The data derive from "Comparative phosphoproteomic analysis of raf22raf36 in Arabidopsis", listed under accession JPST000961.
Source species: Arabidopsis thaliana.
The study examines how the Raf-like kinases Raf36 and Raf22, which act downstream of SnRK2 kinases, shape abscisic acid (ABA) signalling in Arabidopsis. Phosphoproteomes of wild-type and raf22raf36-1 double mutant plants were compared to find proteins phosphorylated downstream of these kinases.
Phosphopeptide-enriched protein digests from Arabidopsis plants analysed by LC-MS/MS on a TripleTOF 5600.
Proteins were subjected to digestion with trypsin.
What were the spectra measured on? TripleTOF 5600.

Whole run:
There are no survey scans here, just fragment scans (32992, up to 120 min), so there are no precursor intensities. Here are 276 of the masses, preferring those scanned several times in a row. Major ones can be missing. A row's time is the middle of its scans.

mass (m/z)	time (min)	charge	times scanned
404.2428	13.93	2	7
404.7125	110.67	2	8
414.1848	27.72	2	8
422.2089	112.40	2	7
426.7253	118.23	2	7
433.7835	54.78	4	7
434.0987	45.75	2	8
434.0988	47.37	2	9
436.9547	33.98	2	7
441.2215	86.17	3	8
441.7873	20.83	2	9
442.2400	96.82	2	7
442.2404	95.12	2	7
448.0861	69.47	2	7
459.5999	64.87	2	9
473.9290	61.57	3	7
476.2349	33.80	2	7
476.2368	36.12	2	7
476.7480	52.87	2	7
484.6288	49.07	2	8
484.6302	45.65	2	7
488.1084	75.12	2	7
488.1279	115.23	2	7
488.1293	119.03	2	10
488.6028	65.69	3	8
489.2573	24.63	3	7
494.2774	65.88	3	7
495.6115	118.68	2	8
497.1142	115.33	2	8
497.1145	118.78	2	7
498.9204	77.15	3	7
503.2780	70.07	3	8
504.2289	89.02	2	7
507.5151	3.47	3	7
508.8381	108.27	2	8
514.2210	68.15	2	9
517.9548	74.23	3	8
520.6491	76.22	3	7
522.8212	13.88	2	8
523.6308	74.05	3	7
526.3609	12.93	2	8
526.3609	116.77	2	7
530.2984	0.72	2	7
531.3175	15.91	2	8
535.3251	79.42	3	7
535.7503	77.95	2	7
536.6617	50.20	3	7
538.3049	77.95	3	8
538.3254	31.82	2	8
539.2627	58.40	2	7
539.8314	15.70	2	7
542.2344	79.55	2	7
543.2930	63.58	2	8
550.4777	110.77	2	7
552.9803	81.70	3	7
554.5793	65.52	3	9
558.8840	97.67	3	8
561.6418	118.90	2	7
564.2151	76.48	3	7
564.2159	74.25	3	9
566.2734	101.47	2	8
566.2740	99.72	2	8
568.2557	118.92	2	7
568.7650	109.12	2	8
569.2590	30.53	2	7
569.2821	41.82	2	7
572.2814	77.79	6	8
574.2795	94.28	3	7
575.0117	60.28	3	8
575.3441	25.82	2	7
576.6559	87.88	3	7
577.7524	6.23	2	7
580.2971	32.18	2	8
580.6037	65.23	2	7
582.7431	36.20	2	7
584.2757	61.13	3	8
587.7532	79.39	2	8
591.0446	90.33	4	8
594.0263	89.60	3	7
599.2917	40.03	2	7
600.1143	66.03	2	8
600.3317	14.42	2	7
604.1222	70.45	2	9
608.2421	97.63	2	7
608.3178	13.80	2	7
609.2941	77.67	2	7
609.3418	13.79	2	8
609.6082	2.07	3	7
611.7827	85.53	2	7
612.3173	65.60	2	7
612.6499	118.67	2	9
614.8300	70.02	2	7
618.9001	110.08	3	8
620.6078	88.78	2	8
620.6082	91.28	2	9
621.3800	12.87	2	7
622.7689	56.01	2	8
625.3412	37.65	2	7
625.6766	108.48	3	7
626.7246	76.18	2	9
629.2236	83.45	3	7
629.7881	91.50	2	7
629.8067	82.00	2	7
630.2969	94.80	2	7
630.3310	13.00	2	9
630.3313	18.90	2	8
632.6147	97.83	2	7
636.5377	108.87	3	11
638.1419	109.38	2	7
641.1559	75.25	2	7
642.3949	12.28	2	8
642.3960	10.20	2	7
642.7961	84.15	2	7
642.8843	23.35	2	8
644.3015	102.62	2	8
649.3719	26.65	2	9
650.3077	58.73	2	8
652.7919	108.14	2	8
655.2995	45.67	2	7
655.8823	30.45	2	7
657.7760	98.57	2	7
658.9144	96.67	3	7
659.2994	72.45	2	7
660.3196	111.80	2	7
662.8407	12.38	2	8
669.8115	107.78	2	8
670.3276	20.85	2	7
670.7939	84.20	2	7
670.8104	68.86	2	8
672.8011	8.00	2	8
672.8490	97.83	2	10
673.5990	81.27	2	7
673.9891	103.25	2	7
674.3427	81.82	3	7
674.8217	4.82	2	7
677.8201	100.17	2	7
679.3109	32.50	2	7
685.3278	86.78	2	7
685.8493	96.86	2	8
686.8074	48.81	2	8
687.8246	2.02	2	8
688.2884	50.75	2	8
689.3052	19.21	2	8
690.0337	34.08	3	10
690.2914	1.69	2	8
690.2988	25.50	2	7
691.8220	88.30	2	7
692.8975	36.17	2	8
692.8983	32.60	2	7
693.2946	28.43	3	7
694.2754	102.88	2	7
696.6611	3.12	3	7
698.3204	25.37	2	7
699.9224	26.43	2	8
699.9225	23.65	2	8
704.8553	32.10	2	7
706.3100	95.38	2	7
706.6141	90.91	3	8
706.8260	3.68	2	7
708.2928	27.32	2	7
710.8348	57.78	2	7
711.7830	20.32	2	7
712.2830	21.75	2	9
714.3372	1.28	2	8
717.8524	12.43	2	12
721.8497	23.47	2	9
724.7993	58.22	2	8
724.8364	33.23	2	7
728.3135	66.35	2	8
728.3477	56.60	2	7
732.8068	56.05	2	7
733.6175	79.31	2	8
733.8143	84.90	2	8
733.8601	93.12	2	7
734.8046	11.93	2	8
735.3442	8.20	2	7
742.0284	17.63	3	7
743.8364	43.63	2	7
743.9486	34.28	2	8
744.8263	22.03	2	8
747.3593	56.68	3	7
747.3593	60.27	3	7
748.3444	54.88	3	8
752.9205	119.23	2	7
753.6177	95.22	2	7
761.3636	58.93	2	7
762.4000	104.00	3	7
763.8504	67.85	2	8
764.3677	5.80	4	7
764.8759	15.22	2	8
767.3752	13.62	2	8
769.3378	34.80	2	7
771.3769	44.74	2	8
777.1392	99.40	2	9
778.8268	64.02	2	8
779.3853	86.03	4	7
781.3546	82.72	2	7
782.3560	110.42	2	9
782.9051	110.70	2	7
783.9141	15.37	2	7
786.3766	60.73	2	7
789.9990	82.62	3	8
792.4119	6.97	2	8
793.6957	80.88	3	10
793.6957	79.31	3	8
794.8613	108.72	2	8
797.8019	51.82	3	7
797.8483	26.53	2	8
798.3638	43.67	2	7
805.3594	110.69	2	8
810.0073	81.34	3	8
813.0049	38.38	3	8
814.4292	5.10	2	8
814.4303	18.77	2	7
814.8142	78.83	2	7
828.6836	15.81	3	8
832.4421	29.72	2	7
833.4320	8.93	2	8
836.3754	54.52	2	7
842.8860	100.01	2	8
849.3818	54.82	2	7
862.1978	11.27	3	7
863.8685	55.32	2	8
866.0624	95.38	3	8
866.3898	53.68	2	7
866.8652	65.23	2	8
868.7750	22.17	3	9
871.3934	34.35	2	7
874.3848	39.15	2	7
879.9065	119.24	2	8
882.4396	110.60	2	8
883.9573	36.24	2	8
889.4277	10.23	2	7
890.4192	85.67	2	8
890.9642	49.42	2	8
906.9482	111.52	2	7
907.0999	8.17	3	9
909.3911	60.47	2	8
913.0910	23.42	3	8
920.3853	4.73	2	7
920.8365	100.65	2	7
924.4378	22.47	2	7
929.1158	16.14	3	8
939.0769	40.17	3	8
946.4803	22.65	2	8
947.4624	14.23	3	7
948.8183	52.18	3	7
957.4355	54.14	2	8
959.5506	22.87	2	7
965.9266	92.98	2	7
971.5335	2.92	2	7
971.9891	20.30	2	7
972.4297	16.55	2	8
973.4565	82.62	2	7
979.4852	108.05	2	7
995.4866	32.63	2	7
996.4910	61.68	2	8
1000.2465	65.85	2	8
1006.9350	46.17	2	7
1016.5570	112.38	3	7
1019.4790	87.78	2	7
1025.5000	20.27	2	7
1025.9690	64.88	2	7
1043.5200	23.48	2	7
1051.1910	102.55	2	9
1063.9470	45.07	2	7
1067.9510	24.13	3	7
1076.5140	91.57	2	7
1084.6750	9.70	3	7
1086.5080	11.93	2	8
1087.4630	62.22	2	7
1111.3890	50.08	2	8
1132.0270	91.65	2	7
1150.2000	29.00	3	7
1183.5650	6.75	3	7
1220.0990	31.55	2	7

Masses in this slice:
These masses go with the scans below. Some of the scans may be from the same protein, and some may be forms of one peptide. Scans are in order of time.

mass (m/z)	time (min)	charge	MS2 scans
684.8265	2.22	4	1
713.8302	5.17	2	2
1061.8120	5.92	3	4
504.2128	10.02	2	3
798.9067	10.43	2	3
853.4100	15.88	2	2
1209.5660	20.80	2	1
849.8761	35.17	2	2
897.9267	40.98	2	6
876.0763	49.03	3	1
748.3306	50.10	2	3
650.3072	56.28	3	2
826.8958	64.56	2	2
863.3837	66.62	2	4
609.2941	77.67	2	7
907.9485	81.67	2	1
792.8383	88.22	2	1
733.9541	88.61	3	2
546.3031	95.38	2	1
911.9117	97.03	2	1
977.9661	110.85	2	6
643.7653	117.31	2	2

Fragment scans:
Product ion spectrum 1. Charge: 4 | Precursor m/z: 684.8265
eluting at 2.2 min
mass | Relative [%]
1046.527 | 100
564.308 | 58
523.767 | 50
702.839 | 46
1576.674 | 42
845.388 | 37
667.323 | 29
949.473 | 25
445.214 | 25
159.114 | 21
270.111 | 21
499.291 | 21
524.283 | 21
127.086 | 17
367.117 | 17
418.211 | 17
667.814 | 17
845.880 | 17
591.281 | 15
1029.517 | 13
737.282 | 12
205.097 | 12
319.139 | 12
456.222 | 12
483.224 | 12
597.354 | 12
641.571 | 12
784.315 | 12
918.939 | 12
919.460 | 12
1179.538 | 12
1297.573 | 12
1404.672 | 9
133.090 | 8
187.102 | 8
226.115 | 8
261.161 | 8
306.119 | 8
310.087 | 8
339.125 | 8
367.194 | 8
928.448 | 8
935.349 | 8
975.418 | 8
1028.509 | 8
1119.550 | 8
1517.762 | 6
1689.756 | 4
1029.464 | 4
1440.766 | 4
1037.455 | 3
Assignments: none
Best match: not identified

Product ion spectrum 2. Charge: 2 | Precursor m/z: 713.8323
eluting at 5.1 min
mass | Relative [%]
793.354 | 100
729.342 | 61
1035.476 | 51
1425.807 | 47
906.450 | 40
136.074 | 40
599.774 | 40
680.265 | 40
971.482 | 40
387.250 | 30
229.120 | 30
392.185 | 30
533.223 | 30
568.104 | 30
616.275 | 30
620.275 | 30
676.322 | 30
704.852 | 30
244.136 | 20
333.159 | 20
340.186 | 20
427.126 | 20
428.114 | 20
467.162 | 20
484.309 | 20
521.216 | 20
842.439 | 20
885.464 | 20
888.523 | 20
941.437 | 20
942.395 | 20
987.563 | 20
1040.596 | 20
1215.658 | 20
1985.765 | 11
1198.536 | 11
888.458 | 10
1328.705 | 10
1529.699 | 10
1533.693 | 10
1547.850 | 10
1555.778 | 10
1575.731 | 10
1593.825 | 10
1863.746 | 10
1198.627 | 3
Assignments: y4 = 533.223, y5 = 680.265, y6 = 793.354, y7 = 906.450, y8 = 1035.476, y9 = 1198.536, y9++ = 599.774, b2 = 229.120, b3 = 392.185, b4 = 521.216, y7-CH4SO = 842.439, y8-CH4SO = 971.482, imm(Y) = 136.074
Best match: DLYEILM[Oxidation]DENR
How sure: confident, 99%
Lower-ranked matches: -

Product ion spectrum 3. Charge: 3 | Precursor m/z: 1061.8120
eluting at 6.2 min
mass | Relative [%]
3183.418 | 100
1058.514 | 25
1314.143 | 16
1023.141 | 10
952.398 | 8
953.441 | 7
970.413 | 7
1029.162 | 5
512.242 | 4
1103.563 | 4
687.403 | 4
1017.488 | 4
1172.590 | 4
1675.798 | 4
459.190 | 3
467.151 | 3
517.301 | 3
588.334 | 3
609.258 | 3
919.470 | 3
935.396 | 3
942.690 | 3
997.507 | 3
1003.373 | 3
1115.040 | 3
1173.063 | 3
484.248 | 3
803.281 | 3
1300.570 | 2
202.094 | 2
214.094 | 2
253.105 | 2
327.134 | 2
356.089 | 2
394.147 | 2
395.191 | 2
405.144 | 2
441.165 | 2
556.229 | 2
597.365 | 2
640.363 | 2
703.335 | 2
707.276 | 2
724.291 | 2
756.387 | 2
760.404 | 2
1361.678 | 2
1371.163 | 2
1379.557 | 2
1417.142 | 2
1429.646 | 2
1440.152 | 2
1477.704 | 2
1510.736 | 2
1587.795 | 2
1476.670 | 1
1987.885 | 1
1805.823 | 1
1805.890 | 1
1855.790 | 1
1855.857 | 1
Assignments: y5 = 517.301, y6 = 588.334, y7 = 687.403, y11 = 1103.563, y14 = 1476.670, y16 = 1675.798, y18++ = 953.441, y20++ = 1058.514, y21++ = 1115.040, y22++ = 1172.590, y25++ = 1314.143, y26++ = 1371.163, b3 = 356.089, b13 = 1379.557, b5-H3PO4 = 459.190, b6-H3PO4 = 556.229, b10-H3PO4 = 970.413, precursor-H3PO4+++ = 1029.162, precursor = 3183.418, int. PLTEAK = 640.363
Best match: S[Phospho]TSSNPADDIPLTEAKDEEEASEVAGLEAK
How sure: possible, 45%
Lower-ranked matches: STS[Phospho]SNPADDIPLTEAKDEEEASEVAGLEAK (unlikely, 25%); ST[Phospho]SSNPADDIPLTEAKDEEEASEVAGLEAK (unlikely, 20%); STSS[Phospho]NPADDIPLTEAKDEEEASEVAGLEAK (unlikely, 10%)

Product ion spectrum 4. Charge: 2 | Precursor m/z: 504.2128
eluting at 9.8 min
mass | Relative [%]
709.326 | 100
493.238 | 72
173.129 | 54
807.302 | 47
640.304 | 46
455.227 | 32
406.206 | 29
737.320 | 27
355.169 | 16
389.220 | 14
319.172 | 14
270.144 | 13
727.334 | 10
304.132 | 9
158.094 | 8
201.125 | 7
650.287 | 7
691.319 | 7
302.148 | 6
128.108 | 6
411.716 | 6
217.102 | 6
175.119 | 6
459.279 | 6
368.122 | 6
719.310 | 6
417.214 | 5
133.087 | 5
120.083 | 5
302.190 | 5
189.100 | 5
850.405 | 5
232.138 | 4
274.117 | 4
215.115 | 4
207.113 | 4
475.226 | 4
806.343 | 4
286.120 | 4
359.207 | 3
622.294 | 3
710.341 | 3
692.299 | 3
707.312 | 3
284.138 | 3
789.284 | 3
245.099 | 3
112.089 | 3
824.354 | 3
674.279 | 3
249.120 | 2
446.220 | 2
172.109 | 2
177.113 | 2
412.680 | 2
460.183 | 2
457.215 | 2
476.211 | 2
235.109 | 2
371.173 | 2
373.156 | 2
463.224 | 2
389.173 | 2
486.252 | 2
Assignments: y1 = 175.119, y2 = 232.138, y3 = 319.172, y4 = 406.206, y5 = 493.238, y6 = 640.304, y7 = 807.302, b2 = 201.125, b3 = 368.122, y1-NH3 = 158.094, y2-NH3 = 215.115, y3-NH3 = 302.148, y4-NH3 = 389.173, y5-H2O = 475.226, y5-NH3 = 476.211, y6-H2O = 622.294, y7-H3PO4 = 709.326, y7-H2O = 789.284, y7-H3PO4++ = 355.169, y8-H3PO4++ = 411.716, b3-H3PO4 = 270.144, b4-H3PO4 = 417.214, a2 = 173.129, precursor-H3PO4++ = 455.227, int. FS-CO = 207.113, int. FS = 235.109, imm(F) = 120.083
Best match: SIS[Phospho]FSSSGR
How sure: confident, 99%
Lower-ranked matches: -

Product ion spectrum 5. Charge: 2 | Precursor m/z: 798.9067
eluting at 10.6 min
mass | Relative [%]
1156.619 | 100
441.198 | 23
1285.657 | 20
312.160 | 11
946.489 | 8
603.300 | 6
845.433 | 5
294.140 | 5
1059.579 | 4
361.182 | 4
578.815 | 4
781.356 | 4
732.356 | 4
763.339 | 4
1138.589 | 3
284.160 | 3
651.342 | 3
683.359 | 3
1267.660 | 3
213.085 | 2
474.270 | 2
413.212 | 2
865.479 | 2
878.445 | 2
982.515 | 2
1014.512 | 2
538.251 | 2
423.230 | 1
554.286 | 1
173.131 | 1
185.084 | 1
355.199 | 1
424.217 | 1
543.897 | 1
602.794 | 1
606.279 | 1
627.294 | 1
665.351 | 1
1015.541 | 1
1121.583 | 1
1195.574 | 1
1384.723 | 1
Assignments: y3 = 361.182, y4 = 474.270, y5 = 603.300, y6 = 732.356, y7 = 845.433, y8 = 946.489, y9 = 1059.579, y10 = 1156.619, y10++ = 578.815, y11 = 1285.657, y12 = 1384.723, b2 = 213.085, b3 = 312.160, b4 = 441.198, b5 = 538.251, b6 = 651.342, b8 = 865.479, y10-H2O = 1138.589, y11-H2O = 1267.660, b3-H2O = 294.140, a3 = 284.160, int. PLTLEE = 683.359
Best match: DPVEPLTLEEIADR
How sure: confident, 99%
Lower-ranked matches: -

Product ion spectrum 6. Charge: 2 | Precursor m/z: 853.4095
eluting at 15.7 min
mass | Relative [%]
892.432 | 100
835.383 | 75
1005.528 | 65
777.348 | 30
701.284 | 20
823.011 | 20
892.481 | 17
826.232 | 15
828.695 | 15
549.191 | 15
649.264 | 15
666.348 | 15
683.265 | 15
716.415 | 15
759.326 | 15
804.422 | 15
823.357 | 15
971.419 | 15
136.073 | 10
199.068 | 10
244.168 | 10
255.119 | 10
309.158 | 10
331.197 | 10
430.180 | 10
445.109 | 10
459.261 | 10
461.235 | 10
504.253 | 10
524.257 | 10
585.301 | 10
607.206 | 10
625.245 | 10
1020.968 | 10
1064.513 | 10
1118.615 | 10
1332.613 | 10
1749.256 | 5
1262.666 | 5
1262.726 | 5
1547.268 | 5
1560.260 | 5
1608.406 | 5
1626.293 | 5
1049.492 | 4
Assignments: y2 = 244.168, y3 = 331.197, y6 = 666.348, y8 = 892.432, y9 = 1005.528, y10 = 1118.615, y12 = 1262.666, b6 = 701.284, y4-NH3 = 461.235, precursor-H3PO4++ = 804.422, imm(Y) = 136.073
Best match: YLS[Phospho]GSIIPESTFSPK
How sure: probable, 90%
Lower-ranked matches: -

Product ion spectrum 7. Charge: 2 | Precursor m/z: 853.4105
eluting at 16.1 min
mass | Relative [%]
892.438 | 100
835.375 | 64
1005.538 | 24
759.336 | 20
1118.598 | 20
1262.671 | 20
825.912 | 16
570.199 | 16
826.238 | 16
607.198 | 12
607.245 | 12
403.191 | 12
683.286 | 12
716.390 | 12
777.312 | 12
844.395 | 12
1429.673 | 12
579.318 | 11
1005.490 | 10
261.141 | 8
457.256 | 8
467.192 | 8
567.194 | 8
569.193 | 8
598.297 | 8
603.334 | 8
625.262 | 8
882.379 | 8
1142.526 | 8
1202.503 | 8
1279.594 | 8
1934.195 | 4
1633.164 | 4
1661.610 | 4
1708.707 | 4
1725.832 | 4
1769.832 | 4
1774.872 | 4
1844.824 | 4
The same precursor as scan 6 and at about the same time. The peaks in common include scan 6's y8, y9, y10 and y12.
Assignments: y5 = 579.318, y8 = 892.438, y9 = 1005.538, y10 = 1118.598, y11++ = 603.334, y12 = 1262.671, y13 = 1429.673, b4-H3PO4 = 403.191, b5-H2O = 570.199, b6-H2O = 683.286, b7-H3PO4 = 716.390, precursor-H2O++ = 844.395
Best match: YLS[Phospho]GSIIPESTFSPK
How sure: confident, 98%
Lower-ranked matches: -

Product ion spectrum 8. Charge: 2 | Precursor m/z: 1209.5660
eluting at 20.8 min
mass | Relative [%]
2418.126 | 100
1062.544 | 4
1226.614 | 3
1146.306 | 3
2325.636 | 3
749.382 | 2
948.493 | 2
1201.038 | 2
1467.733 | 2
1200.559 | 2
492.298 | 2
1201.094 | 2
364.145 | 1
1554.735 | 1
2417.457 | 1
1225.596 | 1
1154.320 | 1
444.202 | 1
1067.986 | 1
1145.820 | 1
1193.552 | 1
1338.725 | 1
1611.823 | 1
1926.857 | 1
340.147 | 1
Assignments: y4 = 492.298, y7 = 749.382, y9 = 948.493, y10 = 1062.544, y11 = 1225.596, y13 = 1467.733, y14 = 1554.735, b4 = 444.202, b11 = 1193.552, b18 = 1926.857, b3-NH3 = 340.147, precursor-H2O++ = 1200.559, precursor-NH3++ = 1201.038, precursor = 2418.126
Best match: QDISSFEGSEIYNQADAAGFIR
How sure: probable, 90%
Lower-ranked matches: -

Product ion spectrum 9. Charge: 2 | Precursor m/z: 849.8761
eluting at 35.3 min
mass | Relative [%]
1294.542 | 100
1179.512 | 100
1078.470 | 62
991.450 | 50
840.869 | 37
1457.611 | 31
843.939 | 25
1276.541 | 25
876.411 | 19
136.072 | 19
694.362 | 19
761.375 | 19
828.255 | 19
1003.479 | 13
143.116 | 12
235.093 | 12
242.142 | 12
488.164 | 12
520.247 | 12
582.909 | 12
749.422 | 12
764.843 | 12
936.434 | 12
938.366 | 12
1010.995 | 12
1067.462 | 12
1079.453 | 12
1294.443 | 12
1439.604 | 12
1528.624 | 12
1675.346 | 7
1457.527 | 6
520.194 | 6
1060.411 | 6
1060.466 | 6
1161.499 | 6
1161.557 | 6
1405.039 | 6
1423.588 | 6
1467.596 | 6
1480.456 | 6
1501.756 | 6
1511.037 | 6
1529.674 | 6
Assignments: none
Best match: unassigned

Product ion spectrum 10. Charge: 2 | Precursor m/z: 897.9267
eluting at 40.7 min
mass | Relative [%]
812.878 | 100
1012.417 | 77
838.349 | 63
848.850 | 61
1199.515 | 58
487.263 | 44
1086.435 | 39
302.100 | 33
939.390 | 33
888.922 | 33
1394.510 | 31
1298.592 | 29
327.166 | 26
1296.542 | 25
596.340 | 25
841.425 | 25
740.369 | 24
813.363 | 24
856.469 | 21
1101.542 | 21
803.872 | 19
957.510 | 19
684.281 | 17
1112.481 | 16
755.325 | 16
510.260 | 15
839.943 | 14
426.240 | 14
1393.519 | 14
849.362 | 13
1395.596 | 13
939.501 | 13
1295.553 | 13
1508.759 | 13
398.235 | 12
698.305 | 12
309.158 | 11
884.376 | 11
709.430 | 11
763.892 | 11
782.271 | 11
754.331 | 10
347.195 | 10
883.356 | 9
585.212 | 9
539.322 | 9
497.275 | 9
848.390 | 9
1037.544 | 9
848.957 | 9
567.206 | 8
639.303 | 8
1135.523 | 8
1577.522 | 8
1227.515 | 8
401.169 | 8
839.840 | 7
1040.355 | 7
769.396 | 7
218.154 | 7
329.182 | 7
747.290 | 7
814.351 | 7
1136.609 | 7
Assignments: y4 = 487.263, y7 = 838.349, y8 = 939.390, y9 = 1086.435, y10 = 1199.515, y11 = 1298.592, y14++ = 812.878, y15++ = 848.390, b5 = 497.275, b6 = 596.340, b7 = 709.430, b8 = 856.469, b9 = 957.510, y7-H3PO4 = 740.369, y8-H3PO4 = 841.425, y10-H3PO4 = 1101.542, y10-CH4SO = 1135.523, y14-H3PO4++ = 763.892, y14-H2O++ = 803.872, b9-H2O = 939.501, b10-NH3 = 1037.544, precursor-H2O++ = 888.922, int. PTQ-H2O = 309.158, int. PTQ = 327.166, int. TQV = 329.182, int. PTQV = 426.240, int. PTQVL = 539.322
Best match: VAPTQVLM[Oxidation]TPSS[Phospho]PQSR
How sure: probable, 85%
Lower-ranked matches: VAPTQVLM[Oxidation]TPS[Phospho]SPQSR (unlikely, 10%)

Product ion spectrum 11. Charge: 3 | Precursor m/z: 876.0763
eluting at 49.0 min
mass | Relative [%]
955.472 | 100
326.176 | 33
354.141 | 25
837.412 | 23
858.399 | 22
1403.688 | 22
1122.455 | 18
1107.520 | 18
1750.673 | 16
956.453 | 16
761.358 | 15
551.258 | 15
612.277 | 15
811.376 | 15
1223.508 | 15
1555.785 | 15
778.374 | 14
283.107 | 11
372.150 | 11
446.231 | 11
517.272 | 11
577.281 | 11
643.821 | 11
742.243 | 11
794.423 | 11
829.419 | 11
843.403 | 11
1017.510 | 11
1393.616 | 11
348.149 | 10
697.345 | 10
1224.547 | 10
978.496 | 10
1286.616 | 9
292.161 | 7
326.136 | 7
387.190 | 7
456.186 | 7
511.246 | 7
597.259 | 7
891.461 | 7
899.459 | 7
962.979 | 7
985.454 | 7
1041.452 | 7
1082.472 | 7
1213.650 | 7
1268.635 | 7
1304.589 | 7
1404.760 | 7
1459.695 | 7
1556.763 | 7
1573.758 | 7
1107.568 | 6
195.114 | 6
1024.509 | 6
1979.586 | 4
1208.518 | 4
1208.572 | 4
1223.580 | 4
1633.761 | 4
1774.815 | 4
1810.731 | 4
Assignments: y4 = 446.231, y5 = 517.272, y7 = 761.358, y8 = 858.399, y9 = 955.472, y10 = 1122.455, y11 = 1223.508, y13 = 1393.616, y19++ = 985.454, b4 = 372.150, b9 = 829.419, b15 = 1403.688, y9-CH4SO = 891.461, y12-H2O = 1304.589, b3-H2O = 283.107, b4-H2O = 354.141, b14-H2O = 1286.616, b17-H3PO4 = 1573.758, precursor-H3PO4+++ = 843.403, int. PP = 195.114
Best match: ENGALTAATTTTTAVTS[Phospho]PPPM[Oxidation]ASSPR
How sure: probable, 90%
Lower-ranked matches: -

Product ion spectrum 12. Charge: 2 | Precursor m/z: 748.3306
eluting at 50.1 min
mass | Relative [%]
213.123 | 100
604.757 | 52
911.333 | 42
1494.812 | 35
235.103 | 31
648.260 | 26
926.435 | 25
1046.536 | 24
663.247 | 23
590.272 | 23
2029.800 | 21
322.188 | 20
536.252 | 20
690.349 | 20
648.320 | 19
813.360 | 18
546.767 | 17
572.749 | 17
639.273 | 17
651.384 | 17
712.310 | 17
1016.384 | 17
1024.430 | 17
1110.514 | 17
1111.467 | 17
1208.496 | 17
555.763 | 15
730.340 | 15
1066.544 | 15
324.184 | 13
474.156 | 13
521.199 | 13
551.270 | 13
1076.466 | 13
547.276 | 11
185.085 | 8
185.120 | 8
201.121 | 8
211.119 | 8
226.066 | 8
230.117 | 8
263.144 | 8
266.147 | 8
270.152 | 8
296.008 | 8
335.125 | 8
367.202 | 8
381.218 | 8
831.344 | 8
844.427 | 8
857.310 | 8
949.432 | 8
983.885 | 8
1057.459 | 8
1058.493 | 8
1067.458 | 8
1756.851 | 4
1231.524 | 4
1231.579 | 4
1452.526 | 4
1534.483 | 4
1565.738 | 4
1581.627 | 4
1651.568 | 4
Assignments: y2 = 322.188, y5 = 663.247, y7 = 911.333, y8 = 1024.430, y9 = 1111.467, y10 = 1208.496, y10++ = 604.757, y11++ = 648.260, b2 = 201.121, y6-H3PO4 = 712.310, y7-H3PO4 = 813.360, y8-H3PO4 = 926.435, y10-H3PO4 = 1110.514, y10-H3PO4++ = 555.763, y11-H2O++ = 639.273, b4-H2O = 367.202
Best match: ISSPSLTM[Oxidation]SSS[Phospho]FR
How sure: likely, 65%
Lower-ranked matches: ISSPSLTM[Oxidation]S[Phospho]SSFR (unlikely, 20%); ISSPSLTM[Oxidation]SS[Phospho]SFR (unlikely, 15%)

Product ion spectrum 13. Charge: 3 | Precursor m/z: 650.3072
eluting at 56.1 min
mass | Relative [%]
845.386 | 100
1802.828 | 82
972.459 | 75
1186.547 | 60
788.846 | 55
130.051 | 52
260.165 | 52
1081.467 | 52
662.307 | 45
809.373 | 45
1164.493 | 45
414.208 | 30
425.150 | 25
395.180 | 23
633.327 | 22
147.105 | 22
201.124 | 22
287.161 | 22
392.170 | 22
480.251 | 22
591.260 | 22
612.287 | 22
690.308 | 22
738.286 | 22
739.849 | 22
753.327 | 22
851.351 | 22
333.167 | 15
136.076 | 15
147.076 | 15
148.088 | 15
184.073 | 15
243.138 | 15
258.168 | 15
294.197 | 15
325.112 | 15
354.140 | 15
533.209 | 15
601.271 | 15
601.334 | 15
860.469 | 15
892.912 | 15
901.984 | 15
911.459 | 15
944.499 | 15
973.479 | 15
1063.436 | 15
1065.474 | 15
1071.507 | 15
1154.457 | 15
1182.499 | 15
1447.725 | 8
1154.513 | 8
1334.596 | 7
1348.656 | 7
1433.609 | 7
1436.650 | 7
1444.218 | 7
Assignments: y1 = 147.076, y2 = 260.165, b6 = 738.286, b7 = 851.351, b9 = 1081.467, b10 = 1182.499, b13++ = 753.327, b14++ = 788.846, b15++ = 845.386, b16 = 1802.828, y1-NH3 = 130.051, y2-NH3 = 243.138, b4-H3PO4 = 414.208, b9-H2O = 1063.436, b10-H2O = 1164.493, b14-H3PO4++ = 739.849, b16-H2O++ = 892.912, a10 = 1154.513
Best match: TRSS[Phospho]PELTETHGEALLQ
How sure: likely, 70%
Lower-ranked matches: TRS[Phospho]SPELTETHGEALLQ (unlikely, 20%); T[Phospho]RSSPELTETHGEALLQ (unlikely, 10%)

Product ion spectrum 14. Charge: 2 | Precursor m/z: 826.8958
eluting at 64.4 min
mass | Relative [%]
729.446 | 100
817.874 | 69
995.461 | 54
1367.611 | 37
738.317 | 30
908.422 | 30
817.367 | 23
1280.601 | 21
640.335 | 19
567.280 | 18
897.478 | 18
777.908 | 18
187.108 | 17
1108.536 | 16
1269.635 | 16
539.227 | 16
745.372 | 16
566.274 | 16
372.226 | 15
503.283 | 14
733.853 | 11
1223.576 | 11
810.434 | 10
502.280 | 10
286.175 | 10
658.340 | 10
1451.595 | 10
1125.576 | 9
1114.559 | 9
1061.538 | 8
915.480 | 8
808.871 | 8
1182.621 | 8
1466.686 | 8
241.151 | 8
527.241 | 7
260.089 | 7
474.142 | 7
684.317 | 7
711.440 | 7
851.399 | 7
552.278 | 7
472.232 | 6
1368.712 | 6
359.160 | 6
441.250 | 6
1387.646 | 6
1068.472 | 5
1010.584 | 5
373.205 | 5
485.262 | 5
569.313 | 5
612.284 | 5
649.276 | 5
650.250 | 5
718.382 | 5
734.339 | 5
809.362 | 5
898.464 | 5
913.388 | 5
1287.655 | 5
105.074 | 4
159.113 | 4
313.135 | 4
Assignments: y3 = 372.226, y4 = 539.227, y6 = 738.317, y7 = 851.399, y8 = 908.422, y9 = 995.461, y10 = 1108.536, y11 = 1223.576, y11++ = 612.284, y12 = 1280.601, y13 = 1367.611, y13++ = 684.317, y14 = 1466.686, y14++ = 733.853, b2 = 187.108, b3 = 286.175, b4 = 373.205, b7 = 658.340, b8 = 745.372, b10 = 915.480, b12 = 1114.559, y4-H3PO4 = 441.250, y5-H3PO4 = 569.313, y5-H2O = 649.276, y5-NH3 = 650.250, y8-H3PO4 = 810.434, y11-H3PO4 = 1125.576, y12-H3PO4 = 1182.621, y13-H3PO4 = 1269.635, y14-H3PO4 = 1368.712, b6-H2O = 527.241, b7-H2O = 640.335, b10-H2O = 897.478, a2 = 159.113, precursor-H3PO4++ = 777.908, int. SGD = 260.089
Best match: SVVSGDLSGLAQS[Phospho]PQK
How sure: confident, 99%
Lower-ranked matches: -

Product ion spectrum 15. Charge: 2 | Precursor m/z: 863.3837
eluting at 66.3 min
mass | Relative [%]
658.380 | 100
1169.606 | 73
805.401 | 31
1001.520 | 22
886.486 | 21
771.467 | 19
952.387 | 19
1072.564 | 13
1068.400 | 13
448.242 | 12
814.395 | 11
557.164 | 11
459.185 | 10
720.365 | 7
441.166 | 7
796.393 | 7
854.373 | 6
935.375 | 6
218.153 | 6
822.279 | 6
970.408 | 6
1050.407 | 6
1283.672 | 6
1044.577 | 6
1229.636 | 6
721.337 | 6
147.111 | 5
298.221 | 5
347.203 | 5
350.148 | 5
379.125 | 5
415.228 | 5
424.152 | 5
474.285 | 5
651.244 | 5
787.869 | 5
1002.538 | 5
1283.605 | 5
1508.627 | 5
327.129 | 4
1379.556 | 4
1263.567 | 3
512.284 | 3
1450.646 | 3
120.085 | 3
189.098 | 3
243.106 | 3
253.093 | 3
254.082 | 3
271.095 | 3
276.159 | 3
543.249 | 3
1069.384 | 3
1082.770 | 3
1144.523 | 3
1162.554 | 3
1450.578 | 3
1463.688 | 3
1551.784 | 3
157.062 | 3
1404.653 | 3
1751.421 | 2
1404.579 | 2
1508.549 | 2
Assignments: y1 = 147.111, y2 = 218.153, y4 = 448.242, y6 = 658.380, y7 = 771.467, y8 = 886.486, y9 = 1001.520, y10 = 1072.564, y11 = 1169.606, y12 = 1283.672, y13 = 1450.646, b5 = 557.164, b10 = 1068.400, b13 = 1379.556, b14 = 1508.627, y14-H3PO4++ = 720.365, b5-H3PO4 = 459.185, b8-H2O = 822.279, b10-H3PO4 = 970.408, precursor-H3PO4++ = 814.395, precursor-H2O++ = 854.373
Best match: STSS[Phospho]NPADDIPLTEAK
How sure: likely, 70%
Lower-ranked matches: STS[Phospho]SNPADDIPLTEAK (unlikely, 15%); S[Phospho]TSSNPADDIPLTEAK (unlikely, 5%)

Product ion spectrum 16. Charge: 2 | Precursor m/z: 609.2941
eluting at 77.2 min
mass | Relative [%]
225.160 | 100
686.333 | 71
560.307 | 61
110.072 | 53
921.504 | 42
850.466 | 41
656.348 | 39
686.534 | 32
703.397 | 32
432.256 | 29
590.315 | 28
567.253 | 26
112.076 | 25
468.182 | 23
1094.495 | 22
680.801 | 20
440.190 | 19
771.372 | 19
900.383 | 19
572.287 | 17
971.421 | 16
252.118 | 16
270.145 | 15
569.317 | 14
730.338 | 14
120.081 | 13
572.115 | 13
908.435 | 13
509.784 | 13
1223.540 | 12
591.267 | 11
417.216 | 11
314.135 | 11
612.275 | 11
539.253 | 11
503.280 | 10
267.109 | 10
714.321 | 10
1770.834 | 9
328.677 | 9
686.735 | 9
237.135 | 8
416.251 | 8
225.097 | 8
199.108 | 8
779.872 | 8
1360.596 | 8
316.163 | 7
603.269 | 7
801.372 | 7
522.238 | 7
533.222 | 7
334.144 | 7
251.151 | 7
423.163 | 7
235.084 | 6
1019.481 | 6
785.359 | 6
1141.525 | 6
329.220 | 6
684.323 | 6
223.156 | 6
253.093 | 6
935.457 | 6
Assignments: y7 = 801.372, y9 = 1019.481, b2 = 199.108, b3 = 270.145, b4 = 417.216, y3-H3PO4 = 329.220, y4-H3PO4 = 416.251, y5-H3PO4 = 503.280, y6-H3PO4 = 590.315, y7-H3PO4 = 703.397, y8-H3PO4 = 850.466, y9-H3PO4 = 921.504, y10-H3PO4++ = 509.784, precursor-H3PO4++ = 560.307, imm(F) = 120.081
Best match: TPAFLSSSLS[Phospho]K
How sure: probable, 95%
Lower-ranked matches: -

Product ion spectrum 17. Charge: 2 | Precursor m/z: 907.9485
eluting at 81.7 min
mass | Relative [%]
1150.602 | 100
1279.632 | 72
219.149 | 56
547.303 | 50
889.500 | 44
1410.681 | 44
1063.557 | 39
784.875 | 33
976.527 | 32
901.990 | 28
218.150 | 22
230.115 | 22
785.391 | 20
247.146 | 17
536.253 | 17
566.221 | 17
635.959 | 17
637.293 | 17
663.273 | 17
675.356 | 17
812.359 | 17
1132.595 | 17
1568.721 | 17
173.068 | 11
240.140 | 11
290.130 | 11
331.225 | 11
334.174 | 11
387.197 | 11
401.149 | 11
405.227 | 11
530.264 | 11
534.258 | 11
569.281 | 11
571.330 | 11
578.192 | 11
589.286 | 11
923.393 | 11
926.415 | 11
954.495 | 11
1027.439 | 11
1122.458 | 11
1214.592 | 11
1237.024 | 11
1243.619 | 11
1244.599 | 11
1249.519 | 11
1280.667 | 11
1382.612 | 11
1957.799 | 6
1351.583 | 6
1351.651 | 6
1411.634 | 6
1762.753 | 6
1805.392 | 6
Assignments: y2 = 218.150, y5 = 547.303, y6 = 675.356, y8 = 889.500, y9 = 976.527, y10 = 1063.557, y11 = 1150.602, y12 = 1279.632, y13 = 1410.681, y15 = 1568.721, y15++ = 784.875, b2 = 247.146, b3 = 334.174, b5 = 536.253, b10 = 1027.439, y11-H2O = 1132.595, b4-H2O = 387.197, a2 = 219.149
Best match: FVSAMESSSTIQSEIAK
How sure: confident, 99%
Lower-ranked matches: -

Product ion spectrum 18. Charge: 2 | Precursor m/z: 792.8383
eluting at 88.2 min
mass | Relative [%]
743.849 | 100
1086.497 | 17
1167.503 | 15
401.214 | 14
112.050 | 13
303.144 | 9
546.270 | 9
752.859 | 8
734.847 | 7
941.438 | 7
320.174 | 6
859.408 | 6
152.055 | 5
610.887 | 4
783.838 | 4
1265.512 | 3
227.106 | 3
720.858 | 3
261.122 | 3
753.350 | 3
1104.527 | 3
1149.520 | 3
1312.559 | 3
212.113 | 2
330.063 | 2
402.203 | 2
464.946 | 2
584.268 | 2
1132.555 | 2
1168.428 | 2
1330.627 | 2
Assignments: y3 = 401.214, y11 = 1265.512, b2 = 320.174, b4 = 546.270, b7 = 859.408, y9-H3PO4 = 941.438, y11-H3PO4++ = 584.268, b2-NH3 = 303.144, b10-H3PO4 = 1086.497, precursor-H3PO4++ = 743.849, precursor-H2O++ = 783.838, int. PE = 227.106
Best match: YRPEPSETGS[Phospho]PER
How sure: likely, 80%
Lower-ranked matches: YRPEPSET[Phospho]GSPER (unlikely, 5%); anything else (unlikely, 15%)

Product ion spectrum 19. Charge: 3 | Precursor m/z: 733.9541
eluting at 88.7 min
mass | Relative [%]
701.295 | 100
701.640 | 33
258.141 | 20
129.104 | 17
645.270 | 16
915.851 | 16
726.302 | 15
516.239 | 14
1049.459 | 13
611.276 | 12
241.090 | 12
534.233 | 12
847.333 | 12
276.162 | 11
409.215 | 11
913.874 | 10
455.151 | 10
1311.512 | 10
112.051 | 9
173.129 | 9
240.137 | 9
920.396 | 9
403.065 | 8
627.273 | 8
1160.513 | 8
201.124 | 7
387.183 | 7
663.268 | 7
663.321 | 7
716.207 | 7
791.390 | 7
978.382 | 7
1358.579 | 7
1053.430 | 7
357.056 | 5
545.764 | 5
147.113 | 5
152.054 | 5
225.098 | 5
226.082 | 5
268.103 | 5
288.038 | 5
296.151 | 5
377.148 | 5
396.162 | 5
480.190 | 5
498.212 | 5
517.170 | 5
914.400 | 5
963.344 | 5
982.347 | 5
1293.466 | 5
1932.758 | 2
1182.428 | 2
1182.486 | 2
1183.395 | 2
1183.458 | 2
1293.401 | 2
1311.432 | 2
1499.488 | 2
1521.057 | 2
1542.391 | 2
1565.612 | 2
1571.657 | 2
Assignments: y1 = 147.113, y4 = 534.233, y6 = 791.390, y8 = 1049.459, b2 = 201.124, b4 = 409.215, b6 = 611.276, b7 = 726.302, y2-H2O = 258.141, y3-H2O = 387.183, y4-H2O = 516.239, y5-H2O = 645.270, y9-H2O = 1160.513, y14-H3PO4++ = 847.333, y15-H3PO4++ = 915.851, b10-H3PO4 = 1053.430, b12-H3PO4 = 1311.512, b16-H3PO4++ = 913.874, b17-H3PO4++ = 978.382, a2 = 173.129, precursor-H3PO4+++ = 701.295, int. HS = 225.098, int. HSDD = 455.151
Best match: SLAHSDDES[Phospho]EEEKEEEEK
How sure: confident, 99%
Lower-ranked matches: -

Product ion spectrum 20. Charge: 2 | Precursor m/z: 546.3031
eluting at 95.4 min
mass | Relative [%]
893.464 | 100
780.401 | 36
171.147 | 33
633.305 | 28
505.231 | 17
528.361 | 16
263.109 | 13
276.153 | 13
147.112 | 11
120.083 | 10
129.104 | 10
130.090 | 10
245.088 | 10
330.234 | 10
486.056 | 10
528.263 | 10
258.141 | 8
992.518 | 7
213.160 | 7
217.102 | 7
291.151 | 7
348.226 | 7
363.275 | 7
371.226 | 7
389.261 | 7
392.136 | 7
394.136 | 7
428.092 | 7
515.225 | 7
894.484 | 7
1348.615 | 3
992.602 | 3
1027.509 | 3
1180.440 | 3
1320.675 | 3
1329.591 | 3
Assignments: none
Best match: not identified

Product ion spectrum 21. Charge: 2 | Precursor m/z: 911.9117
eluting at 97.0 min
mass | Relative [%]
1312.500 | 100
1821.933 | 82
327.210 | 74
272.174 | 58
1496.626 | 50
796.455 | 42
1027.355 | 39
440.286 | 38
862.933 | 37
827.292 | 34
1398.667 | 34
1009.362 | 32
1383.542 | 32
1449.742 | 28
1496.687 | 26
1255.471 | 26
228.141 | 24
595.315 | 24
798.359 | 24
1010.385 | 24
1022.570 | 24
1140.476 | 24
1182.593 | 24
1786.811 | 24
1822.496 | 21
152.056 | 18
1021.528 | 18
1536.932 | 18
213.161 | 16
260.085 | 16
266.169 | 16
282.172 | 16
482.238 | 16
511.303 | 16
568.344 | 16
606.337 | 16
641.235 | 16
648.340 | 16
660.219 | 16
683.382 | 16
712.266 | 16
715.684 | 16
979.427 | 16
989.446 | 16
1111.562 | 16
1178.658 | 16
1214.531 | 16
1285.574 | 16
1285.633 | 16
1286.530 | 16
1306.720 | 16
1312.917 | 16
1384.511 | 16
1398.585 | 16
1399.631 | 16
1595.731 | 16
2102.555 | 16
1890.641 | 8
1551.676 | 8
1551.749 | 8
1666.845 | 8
Assignments: y2 = 272.174, y5 = 641.235, y6 = 712.266, y7 = 827.292, y9 = 1027.355, y10 = 1140.476, y11 = 1255.471, y12 = 1312.500, y13 = 1383.542, y14 = 1496.626, y15++ = 798.359, b4 = 440.286, b6 = 568.344, b7 = 683.382, b8 = 796.455, b11 = 1111.562, b12 = 1182.593, b15 = 1551.676, y9-H2O = 1009.362, y12-H3PO4 = 1214.531, y13-H3PO4 = 1285.574, y14-H3PO4 = 1398.667, precursor-H3PO4++ = 862.933, int. LV = 213.161
Best match: NLVLAGDIEADASDS[Phospho]PR
How sure: probable, 95%
Lower-ranked matches: -

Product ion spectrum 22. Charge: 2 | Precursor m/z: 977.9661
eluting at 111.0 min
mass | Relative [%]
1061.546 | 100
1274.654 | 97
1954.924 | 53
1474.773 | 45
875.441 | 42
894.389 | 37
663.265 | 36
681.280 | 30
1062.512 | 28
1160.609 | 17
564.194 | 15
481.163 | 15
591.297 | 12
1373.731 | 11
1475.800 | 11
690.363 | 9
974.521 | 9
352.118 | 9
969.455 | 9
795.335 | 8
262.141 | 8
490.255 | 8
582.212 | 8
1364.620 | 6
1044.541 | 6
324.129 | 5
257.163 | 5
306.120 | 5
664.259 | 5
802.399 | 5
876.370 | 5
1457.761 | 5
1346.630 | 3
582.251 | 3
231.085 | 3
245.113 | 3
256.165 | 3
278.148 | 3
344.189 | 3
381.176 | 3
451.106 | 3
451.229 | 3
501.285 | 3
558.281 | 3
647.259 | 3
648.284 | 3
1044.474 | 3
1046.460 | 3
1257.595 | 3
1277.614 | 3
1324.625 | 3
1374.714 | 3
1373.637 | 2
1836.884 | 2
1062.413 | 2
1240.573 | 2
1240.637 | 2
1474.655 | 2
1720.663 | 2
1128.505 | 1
Assignments: y2 = 262.141, y4 = 490.255, y5 = 591.297, y6 = 690.363, y8 = 875.441, y9 = 974.521, y10 = 1061.546, y11 = 1160.609, y12 = 1274.654, y13 = 1373.731, y14 = 1474.773, y15++ = 802.399, b3 = 352.118, b4 = 481.163, b5 = 582.212, b6 = 681.280, b8 = 894.389, b13 = 1364.620, y2-NH3 = 245.113, y10-NH3 = 1044.541, y14-NH3 = 1457.761, b5-H2O = 564.194, b6-H2O = 663.265, b8-H2O = 876.370, b13-H2O = 1346.630, a3 = 324.129, precursor-NH3++ = 969.455, precursor = 1954.924
Best match: C[Trioxidation]SLETVNVSVGQVTEVDK
How sure: probable, 85%
Lower-ranked matches: anything else (unlikely, 15%)

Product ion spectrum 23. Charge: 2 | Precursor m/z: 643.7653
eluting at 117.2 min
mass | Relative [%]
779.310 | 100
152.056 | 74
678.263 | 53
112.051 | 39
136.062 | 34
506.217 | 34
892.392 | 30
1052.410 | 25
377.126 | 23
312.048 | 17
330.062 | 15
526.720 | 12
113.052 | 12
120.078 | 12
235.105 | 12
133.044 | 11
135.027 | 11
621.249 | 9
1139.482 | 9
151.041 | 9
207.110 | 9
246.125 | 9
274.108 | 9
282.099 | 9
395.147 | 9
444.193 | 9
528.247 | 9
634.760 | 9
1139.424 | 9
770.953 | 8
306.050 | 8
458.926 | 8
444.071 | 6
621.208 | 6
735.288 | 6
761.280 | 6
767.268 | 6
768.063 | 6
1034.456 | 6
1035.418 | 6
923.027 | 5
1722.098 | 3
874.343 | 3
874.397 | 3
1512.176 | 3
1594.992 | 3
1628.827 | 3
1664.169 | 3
Assignments: y4 = 506.217, y5 = 621.249, y6 = 678.263, y7 = 779.310, y8 = 892.392, y9 = 1052.410, y9++ = 526.720, b2 = 235.105, y8-H2O = 874.397, y9-NH3 = 1035.418, b3-H2O = 377.126, a2 = 207.110, precursor-H2O++ = 634.760, imm(C(cam)) = 133.044
Best match: FSC[Carbamidomethyl]LTGDC[Carbamidomethyl]GNR
How sure: confident, 99%
Lower-ranked matches: -

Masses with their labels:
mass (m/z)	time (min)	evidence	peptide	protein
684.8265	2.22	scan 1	unassigned	-
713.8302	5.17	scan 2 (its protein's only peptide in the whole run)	DLYEILM[Oxidation]DENR	MEC18.18 (rests on one peptide)
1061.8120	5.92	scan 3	S[Phospho]TSSNPADDIPLTEAKDEEEASEVAGLEAK (site uncertain)	VLN2
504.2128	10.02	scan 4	SIS[Phospho]FSSSGR	FREE1
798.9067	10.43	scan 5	DPVEPLTLEEIADR	PGI1
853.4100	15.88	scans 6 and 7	YLS[Phospho]GSIIPESTFSPK	Protein kinase domain-containing protein (A0A384KAM9)
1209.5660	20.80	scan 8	QDISSFEGSEIYNQADAAGFIR	Conserved oligomeric Golgi complex subunit 2 (A0A7G2F0N3)
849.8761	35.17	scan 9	unassigned	-
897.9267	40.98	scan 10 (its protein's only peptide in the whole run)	VAPTQVLM[Oxidation]TPSS[Phospho]PQSR (site uncertain)	AHL10 (rests on one peptide)
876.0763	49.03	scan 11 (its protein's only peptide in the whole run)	ENGALTAATTTTTAVTS[Phospho]PPPM[Oxidation]ASSPR	GLCNAC1PUT1 (rests on one peptide)
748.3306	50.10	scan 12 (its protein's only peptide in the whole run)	ISSPSLTM[Oxidation]SSS[Phospho]FR (site uncertain)	MAP70.3 (rests on one peptide)
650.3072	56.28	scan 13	TRSS[Phospho]PELTETHGEALLQ (site uncertain)	F15G16.80
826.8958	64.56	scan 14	SVVSGDLSGLAQS[Phospho]PQK	Sporulation-specific protein (F4HZS8)
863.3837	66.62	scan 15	STSS[Phospho]NPADDIPLTEAK (site uncertain)	VLN2
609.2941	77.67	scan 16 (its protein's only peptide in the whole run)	TPAFLSSSLS[Phospho]K	AGD12 (rests on one peptide)
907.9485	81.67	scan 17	FVSAMESSSTIQSEIAK	SHM1
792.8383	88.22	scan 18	YRPEPSETGS[Phospho]PER (site uncertain)	PHR1
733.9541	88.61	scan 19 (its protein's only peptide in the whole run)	SLAHSDDES[Phospho]EEEKEEEEK	DEK3 (rests on one peptide)
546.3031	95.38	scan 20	unassigned	-
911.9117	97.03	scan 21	NLVLAGDIEADASDS[Phospho]PR	BIG5
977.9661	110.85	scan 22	C[Trioxidation]SLETVNVSVGQVTEVDK	At3g02730
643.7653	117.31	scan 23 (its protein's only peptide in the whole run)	FSC[Carbamidomethyl]LTGDC[Carbamidomethyl]GNR	Pathogenesis-related thaumatin superfamily protein (A0A1P8B068) (rests on one peptide)

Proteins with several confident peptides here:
- Scans 3 and 15: 2 peptides of Villin-2 (VLN2, O81644). These scans cover residues 855-884 of its 976 residues.